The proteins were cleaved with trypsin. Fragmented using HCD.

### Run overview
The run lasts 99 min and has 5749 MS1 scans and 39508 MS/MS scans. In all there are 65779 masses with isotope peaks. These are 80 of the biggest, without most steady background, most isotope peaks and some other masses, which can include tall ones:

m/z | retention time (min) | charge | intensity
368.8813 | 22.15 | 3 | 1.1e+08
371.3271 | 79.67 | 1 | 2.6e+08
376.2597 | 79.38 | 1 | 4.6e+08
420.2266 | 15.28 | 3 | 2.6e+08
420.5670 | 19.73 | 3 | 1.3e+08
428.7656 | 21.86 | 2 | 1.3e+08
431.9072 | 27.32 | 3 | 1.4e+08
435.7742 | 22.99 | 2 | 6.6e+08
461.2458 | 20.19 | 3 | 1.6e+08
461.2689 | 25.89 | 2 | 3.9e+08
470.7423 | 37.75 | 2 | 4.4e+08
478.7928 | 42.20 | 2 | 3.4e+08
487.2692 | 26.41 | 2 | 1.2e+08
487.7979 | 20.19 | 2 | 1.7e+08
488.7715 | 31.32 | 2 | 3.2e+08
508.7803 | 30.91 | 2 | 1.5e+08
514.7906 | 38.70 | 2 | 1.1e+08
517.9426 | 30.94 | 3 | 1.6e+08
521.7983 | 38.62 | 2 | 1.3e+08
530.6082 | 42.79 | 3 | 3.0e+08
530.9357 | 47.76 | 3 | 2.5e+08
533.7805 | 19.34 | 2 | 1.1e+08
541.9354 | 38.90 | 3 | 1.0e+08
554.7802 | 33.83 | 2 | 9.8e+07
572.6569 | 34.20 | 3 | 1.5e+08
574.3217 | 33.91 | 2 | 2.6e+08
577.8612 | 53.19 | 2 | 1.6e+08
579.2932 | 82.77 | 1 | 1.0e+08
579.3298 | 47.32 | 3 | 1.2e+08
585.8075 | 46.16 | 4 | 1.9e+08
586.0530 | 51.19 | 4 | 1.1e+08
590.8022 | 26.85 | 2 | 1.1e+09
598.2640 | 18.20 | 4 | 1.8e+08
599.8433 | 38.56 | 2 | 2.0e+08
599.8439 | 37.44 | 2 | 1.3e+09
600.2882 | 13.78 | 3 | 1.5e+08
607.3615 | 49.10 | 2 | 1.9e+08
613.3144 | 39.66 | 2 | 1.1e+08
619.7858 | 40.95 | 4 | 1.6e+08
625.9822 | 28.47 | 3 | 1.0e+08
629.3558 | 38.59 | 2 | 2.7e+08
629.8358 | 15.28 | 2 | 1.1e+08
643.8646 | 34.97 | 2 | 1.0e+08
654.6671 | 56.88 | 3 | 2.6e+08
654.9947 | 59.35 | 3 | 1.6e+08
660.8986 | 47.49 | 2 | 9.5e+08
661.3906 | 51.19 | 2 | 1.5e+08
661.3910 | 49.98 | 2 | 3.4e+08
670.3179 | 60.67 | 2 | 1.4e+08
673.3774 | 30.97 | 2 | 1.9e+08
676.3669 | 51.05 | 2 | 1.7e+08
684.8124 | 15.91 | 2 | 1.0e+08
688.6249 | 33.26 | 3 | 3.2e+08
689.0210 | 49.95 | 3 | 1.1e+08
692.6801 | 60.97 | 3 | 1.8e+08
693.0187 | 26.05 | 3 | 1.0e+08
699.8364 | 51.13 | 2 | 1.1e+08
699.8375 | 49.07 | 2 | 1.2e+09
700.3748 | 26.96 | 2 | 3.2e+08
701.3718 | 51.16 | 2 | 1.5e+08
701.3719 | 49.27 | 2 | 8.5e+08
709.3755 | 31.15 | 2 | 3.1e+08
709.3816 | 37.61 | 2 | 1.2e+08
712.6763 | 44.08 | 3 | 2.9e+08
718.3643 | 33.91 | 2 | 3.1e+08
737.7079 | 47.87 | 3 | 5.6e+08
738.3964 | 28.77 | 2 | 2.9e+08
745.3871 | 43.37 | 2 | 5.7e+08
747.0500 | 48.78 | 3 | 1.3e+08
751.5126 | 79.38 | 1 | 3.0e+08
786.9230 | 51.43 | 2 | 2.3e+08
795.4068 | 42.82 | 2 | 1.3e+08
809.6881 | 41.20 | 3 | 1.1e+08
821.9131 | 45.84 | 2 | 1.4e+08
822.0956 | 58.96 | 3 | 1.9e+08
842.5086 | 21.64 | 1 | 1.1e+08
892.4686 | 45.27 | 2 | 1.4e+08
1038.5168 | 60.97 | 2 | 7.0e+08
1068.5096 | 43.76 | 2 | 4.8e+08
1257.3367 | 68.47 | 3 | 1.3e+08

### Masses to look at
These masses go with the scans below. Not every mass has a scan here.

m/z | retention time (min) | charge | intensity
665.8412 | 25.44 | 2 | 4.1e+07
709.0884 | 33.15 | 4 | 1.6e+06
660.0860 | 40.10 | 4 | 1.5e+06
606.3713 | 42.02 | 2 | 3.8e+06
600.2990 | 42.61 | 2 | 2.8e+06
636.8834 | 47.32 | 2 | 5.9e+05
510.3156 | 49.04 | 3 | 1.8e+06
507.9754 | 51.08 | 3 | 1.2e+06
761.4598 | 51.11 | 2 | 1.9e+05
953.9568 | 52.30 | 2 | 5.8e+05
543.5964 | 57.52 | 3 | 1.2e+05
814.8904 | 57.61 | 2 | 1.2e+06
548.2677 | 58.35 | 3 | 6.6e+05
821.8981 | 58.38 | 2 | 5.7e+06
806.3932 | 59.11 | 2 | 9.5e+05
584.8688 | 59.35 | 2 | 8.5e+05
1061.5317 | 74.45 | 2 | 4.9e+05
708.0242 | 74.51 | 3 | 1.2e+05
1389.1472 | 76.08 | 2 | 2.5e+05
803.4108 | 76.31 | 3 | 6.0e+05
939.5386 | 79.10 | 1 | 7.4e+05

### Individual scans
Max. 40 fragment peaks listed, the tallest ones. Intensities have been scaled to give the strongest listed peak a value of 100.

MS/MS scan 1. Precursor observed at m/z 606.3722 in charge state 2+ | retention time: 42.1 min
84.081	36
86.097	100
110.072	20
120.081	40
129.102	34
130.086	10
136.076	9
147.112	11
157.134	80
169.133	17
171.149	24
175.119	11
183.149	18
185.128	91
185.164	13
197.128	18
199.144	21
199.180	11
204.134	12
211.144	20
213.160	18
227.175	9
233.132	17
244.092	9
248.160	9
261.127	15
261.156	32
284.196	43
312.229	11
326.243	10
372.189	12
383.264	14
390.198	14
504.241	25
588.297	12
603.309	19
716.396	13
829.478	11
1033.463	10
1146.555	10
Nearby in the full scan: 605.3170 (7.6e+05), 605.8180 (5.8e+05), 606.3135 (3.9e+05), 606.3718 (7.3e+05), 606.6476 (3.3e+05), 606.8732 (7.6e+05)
Fragment assignments:
147.112 y1
204.134 y2
390.198 y3
504.241 y4
603.309 y5
716.396 y6
829.478 y7
185.128 b2
284.196 b3
383.264 b4
129.102 y1-H2O
130.086 y1-NH3
372.189 y3-H2O
157.134 a2
171.149 int VV-CO
185.164 int IV-CO
199.144 int VV
199.180 int LL-CO
213.160 int IV
227.175 int LL
244.092 int E[+57.0215]G
312.229 int IVV
326.243 int VLL
84.081 imm K-NH3
86.097 imm L/I
Interpretation: AIVVLLVNE[+57.0215]GK
Estimated probability: 0.70

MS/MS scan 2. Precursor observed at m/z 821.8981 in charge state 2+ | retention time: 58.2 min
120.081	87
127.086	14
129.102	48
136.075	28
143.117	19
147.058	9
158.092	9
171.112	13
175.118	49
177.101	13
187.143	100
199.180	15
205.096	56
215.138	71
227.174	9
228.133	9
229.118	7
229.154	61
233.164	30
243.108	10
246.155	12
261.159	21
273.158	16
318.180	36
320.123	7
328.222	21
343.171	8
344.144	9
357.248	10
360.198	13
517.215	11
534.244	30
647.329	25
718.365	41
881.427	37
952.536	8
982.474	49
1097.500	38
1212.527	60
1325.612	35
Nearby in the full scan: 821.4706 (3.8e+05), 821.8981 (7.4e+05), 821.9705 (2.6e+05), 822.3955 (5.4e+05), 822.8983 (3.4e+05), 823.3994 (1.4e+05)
Fragment assignments:
175.118 y1
246.155 y2
360.198 y3
534.244 y4
647.329 y5
718.365 y6
881.427 y7
982.474 y8
1097.500 y9
1212.527 y10
1325.612 y11
205.096 b2
318.180 b3
158.092 y1-NH3
343.171 y3-NH3
517.215 y4-NH3
177.101 a2
143.117 int GI-CO
171.112 int GI
199.180 int IL-CO
227.174 int IL
229.118 int LD
344.144 int LDD
120.081 imm F
136.075 imm Y
Interpretation: FGILDDTYALC[+71.0371]NAR
Estimated probability: 0.90

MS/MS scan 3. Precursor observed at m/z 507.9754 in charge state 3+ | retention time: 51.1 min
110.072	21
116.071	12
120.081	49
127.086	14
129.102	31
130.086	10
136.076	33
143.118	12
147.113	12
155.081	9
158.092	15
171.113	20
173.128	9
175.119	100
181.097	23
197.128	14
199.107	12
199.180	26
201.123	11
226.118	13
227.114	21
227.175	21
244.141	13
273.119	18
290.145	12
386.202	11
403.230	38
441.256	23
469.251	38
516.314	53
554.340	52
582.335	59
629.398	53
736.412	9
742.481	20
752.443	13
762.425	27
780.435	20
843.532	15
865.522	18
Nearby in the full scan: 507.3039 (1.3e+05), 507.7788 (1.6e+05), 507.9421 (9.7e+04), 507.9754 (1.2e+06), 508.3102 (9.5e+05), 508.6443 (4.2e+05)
Fragment assignments:
175.119 y1
290.145 y2
403.230 y3
516.314 y4
629.398 y5
742.481 y6
843.532 y7
244.141 b2
469.251 b5
582.335 b6
780.435 b8
158.092 y1-NH3
273.119 y2-NH3
386.202 y3-NH3
554.340 y10-NH3 2+
227.114 b2-NH3
762.425 b8-H2O
441.256 a5
752.443 a8
127.086 int PG-CO
155.081 int PG
171.113 int PT-CO
181.097 int PT-H2O
199.107 int PT
199.180 int IL-CO
226.118 int PGA
227.175 int IL
Interpretation: SRPGALPTILLLDR
Estimated probability: 0.99

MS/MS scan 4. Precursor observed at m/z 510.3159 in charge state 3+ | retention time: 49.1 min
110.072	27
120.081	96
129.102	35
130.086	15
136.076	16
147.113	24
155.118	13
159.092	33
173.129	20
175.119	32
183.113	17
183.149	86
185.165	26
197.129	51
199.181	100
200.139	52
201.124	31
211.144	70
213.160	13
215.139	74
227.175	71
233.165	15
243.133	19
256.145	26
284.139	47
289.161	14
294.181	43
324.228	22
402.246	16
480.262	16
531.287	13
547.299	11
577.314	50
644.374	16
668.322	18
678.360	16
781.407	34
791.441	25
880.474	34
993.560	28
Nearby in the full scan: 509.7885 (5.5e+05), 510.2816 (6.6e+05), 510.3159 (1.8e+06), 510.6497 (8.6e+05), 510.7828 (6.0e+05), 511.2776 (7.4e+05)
Fragment assignments:
175.119 y1
289.161 y2
668.322 y5
781.407 y6
880.474 y7
993.560 y8
227.175 b2
199.181 a2
324.228 int PII
110.072 imm H
Interpretation: LLVPIIVLQNHNR
Estimated probability: 0.99

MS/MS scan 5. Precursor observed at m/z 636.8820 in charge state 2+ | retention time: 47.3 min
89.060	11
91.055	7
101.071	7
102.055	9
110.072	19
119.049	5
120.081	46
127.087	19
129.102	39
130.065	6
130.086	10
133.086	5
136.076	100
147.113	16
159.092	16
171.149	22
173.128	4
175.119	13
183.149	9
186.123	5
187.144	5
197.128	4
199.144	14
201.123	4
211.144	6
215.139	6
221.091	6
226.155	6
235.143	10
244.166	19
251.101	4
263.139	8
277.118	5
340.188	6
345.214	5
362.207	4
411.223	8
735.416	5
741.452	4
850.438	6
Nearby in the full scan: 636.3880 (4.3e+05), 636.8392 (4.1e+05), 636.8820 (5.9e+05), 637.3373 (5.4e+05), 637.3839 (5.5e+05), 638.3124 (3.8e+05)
Fragment assignments:
147.113 y1
741.452 y7
199.144 b2
362.207 b3
129.102 y1-H2O
130.086 y1-NH3
201.123 y2-NH3
171.149 a2
340.188 int PIE
411.223 int APIE
102.055 imm E
136.076 imm Y
Interpretation: VVYVAPIEALAK
Estimated probability: 0.90

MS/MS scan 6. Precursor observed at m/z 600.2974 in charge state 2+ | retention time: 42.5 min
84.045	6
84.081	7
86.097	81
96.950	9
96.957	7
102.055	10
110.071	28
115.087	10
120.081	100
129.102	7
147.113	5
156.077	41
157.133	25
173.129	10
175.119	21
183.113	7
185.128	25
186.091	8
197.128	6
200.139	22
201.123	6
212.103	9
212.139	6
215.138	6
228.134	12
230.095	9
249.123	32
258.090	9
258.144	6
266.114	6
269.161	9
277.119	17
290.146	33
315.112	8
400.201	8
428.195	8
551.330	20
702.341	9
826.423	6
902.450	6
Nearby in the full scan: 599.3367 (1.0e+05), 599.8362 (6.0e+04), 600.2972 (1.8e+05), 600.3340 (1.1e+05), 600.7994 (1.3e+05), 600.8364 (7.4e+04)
Fragment assignments:
156.077 y1
269.161 y2
826.423 y7
277.119 b2
249.123 a2
200.139 int VQ-CO
228.134 int VQ
230.095 int PC[+57.0215]-CO
258.090 int PC[+57.0215]
315.112 int PC[+57.0215]G
428.195 int PC[+57.0215]GL
84.045 imm E-H2O
86.097 imm L/I
102.055 imm E
110.071 imm H
120.081 imm F
Interpretation: FEPC[+57.0215]GLVQLH
Estimated probability: 0.60

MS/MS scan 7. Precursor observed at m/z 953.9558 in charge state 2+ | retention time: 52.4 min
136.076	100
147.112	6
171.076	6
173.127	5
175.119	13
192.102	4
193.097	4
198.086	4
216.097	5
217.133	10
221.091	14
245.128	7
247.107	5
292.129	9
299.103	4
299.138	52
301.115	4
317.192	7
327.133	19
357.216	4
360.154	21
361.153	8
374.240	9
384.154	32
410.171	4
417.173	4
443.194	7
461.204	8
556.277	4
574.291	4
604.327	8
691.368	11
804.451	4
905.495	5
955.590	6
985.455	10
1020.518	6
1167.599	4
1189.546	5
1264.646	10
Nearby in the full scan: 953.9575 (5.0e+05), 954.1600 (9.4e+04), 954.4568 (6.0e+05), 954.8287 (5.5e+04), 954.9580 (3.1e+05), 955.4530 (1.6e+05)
Fragment assignments:
147.112 y1
374.240 y3
604.327 y5
691.368 y6
804.451 y7
905.495 y8
1020.518 y9
1167.599 y10
1264.646 y11
327.133 b2
384.154 b3
357.216 y3-NH3
299.138 a2
193.097 int YG-CO
198.086 int GAS-H2O
216.097 int GAS
217.133 int PF-CO
221.091 int YG
245.128 int PF
292.129 int YGA
360.154 int PFD
461.204 int TPFD
574.291 int PFDTL
136.076 imm Y
Interpretation: YYGASTPFDTLSTENLK
Estimated probability: 0.99

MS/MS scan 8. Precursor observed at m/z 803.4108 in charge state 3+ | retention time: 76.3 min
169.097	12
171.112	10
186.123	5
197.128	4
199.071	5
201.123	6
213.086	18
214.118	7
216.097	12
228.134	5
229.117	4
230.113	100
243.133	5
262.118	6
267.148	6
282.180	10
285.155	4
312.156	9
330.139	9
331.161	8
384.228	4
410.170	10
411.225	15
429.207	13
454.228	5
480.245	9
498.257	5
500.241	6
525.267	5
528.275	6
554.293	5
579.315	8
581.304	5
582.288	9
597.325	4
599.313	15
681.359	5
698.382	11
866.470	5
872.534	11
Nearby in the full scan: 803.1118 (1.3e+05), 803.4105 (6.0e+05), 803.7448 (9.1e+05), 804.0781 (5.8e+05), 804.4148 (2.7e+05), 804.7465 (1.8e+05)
Fragment assignments:
230.113 y2
331.161 y3
171.112 b2
500.241 b5
599.313 b6
698.382 b7
866.470 b9
213.086 y2-NH3
581.304 b6-H2O
582.288 b6-NH3
681.359 b7-NH3
169.097 int PA
186.123 int NV-CO
197.128 int VP
201.123 int DL-CO
214.118 int NV
216.097 int SQ
228.134 int LN
229.117 int DL
243.133 int LE
262.118 int NF
282.180 int PAL
330.139 int SQN
410.170 int FFD
411.225 int PALE
429.207 int VSQN
498.257 int PALES
597.325 int PALESV
Interpretation: AVSQNVVPALESVFFDLNFTPN
Estimated probability: 0.90

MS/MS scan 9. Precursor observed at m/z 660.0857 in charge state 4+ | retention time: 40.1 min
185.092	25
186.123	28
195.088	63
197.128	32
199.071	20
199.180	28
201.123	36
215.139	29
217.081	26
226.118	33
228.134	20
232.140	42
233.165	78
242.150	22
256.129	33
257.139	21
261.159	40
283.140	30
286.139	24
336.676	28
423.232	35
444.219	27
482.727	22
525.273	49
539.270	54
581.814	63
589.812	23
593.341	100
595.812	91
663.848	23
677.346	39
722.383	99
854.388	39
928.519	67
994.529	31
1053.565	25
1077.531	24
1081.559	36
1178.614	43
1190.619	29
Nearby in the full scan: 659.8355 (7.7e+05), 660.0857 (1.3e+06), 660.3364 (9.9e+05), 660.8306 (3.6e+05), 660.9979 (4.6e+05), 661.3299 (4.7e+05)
Fragment assignments:
423.232 y3
593.341 y5
722.383 y6
Interpretation: NRN[+0.9840]GPAQM[+15.9949]PYTVLLPTSGEGLTFR picked at isotope +1
Estimated probability: 0.35
Competing matches: N[+0.9840]RNGPAQM[+15.9949]PYTVLLPTSGEGLTFR picked at isotope +1 [0.15]

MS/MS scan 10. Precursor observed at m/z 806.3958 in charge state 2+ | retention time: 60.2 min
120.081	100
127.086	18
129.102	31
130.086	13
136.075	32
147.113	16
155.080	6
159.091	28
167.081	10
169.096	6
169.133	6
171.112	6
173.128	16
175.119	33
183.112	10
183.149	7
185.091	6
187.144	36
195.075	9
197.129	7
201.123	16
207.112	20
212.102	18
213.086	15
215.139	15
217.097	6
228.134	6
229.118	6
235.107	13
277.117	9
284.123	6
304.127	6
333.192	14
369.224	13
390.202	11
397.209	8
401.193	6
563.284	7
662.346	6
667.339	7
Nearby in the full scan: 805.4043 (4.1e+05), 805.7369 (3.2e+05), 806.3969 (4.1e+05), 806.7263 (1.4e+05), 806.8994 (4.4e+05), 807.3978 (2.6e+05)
Fragment assignments:
147.113 y1
333.192 y2
563.284 y4
662.346 y5
201.123 b2
129.102 y1-H2O
130.086 y1-NH3
183.112 b2-H2O
173.128 a2
120.081 imm F
159.091 imm W
Interpretation: ISFSATDIDVTEWK
Estimated probability: 0.90

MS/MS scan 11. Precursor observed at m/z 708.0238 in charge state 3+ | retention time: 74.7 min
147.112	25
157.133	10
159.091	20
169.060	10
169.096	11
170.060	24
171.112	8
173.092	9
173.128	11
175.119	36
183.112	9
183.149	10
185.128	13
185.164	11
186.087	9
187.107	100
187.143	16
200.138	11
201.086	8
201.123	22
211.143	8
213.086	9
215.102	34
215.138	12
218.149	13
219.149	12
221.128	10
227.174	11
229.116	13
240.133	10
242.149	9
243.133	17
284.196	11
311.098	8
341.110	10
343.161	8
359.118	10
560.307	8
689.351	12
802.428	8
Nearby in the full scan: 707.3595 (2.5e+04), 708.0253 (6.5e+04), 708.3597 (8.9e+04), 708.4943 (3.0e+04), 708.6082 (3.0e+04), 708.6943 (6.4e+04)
Fragment assignments:
147.112 y1
218.149 y2
560.307 y5
689.351 y6
802.428 y7
215.102 b2
200.138 y2-H2O
201.123 y2-NH3
187.107 a2
341.110 int END-H2O
343.161 int NDL
359.118 int END
Interpretation: DVLDGSSVAFVETLENDLAK
Estimated probability: 0.90

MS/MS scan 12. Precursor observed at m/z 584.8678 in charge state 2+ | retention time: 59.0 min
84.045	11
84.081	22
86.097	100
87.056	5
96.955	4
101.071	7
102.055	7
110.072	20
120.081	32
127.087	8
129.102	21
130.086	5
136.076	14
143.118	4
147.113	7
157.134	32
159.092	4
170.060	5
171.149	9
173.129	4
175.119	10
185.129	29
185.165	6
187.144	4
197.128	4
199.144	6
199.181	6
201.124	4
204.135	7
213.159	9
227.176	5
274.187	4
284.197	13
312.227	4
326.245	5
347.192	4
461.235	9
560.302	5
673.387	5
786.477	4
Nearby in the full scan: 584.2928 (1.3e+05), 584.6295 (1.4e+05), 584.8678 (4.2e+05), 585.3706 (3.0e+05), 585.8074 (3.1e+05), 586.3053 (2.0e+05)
Fragment assignments:
147.113 y1
204.135 y2
347.192 y3
461.235 y4
560.302 y5
673.387 y6
786.477 y7
185.129 b2
284.197 b3
129.102 y1-H2O
130.086 y1-NH3
157.134 a2
171.149 int VV-CO
185.165 int IV-CO
199.144 int VV
199.181 int LL-CO
213.159 int IV
227.176 int LL
312.227 int IVV
326.245 int VLL
84.081 imm K-NH3
86.097 imm L/I
87.056 imm N
Interpretation: AIVVLLVNE[+14.0157]GK
Estimated probability: 0.90

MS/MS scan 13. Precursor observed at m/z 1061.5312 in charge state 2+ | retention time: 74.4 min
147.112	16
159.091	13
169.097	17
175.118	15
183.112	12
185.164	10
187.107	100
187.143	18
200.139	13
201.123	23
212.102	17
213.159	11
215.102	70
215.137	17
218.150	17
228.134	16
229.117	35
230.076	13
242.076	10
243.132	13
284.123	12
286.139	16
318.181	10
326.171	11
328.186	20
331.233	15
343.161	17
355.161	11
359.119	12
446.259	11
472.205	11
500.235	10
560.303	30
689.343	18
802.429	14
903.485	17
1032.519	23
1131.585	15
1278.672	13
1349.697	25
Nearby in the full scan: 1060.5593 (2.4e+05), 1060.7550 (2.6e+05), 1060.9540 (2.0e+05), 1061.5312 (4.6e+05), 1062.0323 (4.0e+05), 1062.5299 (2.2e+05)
Same neutral mass as scan 11, in a different charge state and at about the same time. Shared peaks include that scan's b2, y1, y2, y5, y6 and y7.
Fragment assignments:
147.112 y1
218.150 y2
331.233 y3
446.259 y4
560.303 y5
689.343 y6
802.429 y7
903.485 y8
1032.519 y9
1131.585 y10
1349.697 y12
215.102 b2
328.186 b3
500.235 b5
200.139 y2-H2O
201.123 y2-NH3
187.107 a2
185.164 int VL-CO
187.143 int TL-CO
213.159 int VL
215.137 int TL
229.117 int LD
230.076 int ND
243.132 int LE
286.139 int LDG
318.181 int VAF
343.161 int NDL
359.119 int END
472.205 int LEND
Interpretation: DVLDGSSVAFVETLENDLAK
Estimated probability: 0.99

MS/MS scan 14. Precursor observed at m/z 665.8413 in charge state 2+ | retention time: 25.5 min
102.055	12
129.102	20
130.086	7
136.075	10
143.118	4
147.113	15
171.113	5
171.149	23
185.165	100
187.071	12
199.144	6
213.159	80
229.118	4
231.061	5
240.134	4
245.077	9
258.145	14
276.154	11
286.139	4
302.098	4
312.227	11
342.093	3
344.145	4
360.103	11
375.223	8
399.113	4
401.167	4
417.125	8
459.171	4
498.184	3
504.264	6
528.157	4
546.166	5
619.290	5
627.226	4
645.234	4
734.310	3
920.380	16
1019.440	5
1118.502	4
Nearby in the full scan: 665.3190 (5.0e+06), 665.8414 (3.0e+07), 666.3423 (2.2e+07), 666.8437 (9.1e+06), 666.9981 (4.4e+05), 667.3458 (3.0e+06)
Fragment assignments:
147.113 y1
276.154 y2
375.223 y3
504.264 y4
619.290 y5
734.310 y6
920.380 y8
1019.440 y9
1118.502 y10
213.159 b2
312.227 b3
129.102 y1-H2O
130.086 y1-NH3
258.145 y2-H2O
185.165 a2
171.149 int VV-CO
187.071 int GE
199.144 int VV
229.118 int EV
231.061 int DD
245.077 int ED
286.139 int VGE
302.098 int GED
342.093 int EDD-H2O
344.145 int DEV
360.103 int EDD
401.167 int VGED
417.125 int GEDD
459.171 int DDEV
102.055 imm E
Interpretation: VIVVGEDDEVEK
Estimated probability: 0.99

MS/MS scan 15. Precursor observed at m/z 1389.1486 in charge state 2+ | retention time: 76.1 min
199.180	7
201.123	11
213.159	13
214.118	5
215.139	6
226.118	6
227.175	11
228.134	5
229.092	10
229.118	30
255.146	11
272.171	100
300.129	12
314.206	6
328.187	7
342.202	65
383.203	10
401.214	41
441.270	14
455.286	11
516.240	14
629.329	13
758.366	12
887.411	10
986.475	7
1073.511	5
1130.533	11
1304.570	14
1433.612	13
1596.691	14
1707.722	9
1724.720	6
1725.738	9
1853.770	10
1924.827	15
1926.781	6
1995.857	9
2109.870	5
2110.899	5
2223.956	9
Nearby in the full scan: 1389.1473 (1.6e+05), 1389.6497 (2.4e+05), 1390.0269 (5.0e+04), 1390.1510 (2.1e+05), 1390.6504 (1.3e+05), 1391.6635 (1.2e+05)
Fragment assignments:
272.171 y2
401.214 y3
516.240 y4
629.329 y5
758.366 y6
887.411 y7
986.475 y8
1073.511 y9
1130.533 y10
1304.570 y11
1433.612 y12
1596.691 y13
1724.720 y14
1853.770 y15
1924.827 y16
1995.857 y17
2109.870 y18
2223.956 y19
229.118 b2
342.202 b3
455.286 b4
255.146 y2-NH3
383.203 y3-H2O
1707.722 y14-NH3
201.123 a2
314.206 a3
199.180 int IL-CO
213.159 int LV
214.118 int VN
227.175 int IL
229.092 int NN
300.129 int NNA
441.270 int DILV
Interpretation: IDILVNNAAEQYEC[+71.0371]GSVEEIDEPR
Estimated probability: 0.90

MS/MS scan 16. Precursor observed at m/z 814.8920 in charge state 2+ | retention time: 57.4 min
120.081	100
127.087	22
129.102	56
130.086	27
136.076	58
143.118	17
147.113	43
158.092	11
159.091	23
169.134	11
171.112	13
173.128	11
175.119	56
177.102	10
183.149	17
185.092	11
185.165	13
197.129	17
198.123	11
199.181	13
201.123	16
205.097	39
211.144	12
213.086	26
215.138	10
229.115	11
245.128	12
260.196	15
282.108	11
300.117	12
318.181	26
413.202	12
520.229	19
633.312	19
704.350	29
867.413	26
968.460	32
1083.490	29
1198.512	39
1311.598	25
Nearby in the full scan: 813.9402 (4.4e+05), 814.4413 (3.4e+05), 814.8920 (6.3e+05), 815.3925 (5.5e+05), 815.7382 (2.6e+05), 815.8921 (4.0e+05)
Against scan 2, the neutral mass is about 14.01 Da lighter. The peaks in common include that scan's b2, b3 and y1. Shifted by that mass: scan 2's y4 to 520.229, y5 to 633.312, y6 to 704.350, y7 to 867.413, y8 to 968.460.
Fragment assignments:
175.119 y1
520.229 y4
633.312 y5
704.350 y6
867.413 y7
968.460 y8
1083.490 y9
1198.512 y10
1311.598 y11
205.097 b2
318.181 b3
158.092 y1-NH3
177.102 a2
143.118 int GI-CO
171.112 int GI
120.081 imm F
136.076 imm Y
Interpretation: FGILDDTYALC[+57.0215]NAR
Estimated probability: 0.99

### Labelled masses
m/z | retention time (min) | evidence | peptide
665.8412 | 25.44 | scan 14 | VIVVGEDDEVEK
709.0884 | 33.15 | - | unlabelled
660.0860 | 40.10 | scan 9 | NRN[+0.9840]GPAQM[+15.9949]PYTVLLPTSGEGLTFR picked at isotope +1 (only a guess)
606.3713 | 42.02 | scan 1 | AIVVLLVNE[+57.0215]GK (uncertain)
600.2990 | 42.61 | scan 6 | FEPC[+57.0215]GLVQLH (uncertain)
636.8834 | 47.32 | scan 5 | VVYVAPIEALAK
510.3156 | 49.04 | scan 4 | LLVPIIVLQNHNR
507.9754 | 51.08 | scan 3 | SRPGALPTILLLDR
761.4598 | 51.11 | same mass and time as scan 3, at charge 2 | SRPGALPTILLLDR
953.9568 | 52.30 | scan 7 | YYGASTPFDTLSTENLK
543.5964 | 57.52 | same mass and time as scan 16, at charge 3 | FGILDDTYALC[+57.0215]NAR
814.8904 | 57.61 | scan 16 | FGILDDTYALC[+57.0215]NAR
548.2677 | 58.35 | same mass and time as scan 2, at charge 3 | FGILDDTYALC[+71.0371]NAR
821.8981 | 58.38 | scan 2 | FGILDDTYALC[+71.0371]NAR
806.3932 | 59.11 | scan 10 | ISFSATDIDVTEWK
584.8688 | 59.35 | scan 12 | AIVVLLVNE[+14.0157]GK
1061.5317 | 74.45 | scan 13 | DVLDGSSVAFVETLENDLAK
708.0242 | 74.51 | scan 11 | DVLDGSSVAFVETLENDLAK
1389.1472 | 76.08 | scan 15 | IDILVNNAAEQYEC[+71.0371]GSVEEIDEPR
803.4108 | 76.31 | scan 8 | AVSQNVVPALESVFFDLNFTPN
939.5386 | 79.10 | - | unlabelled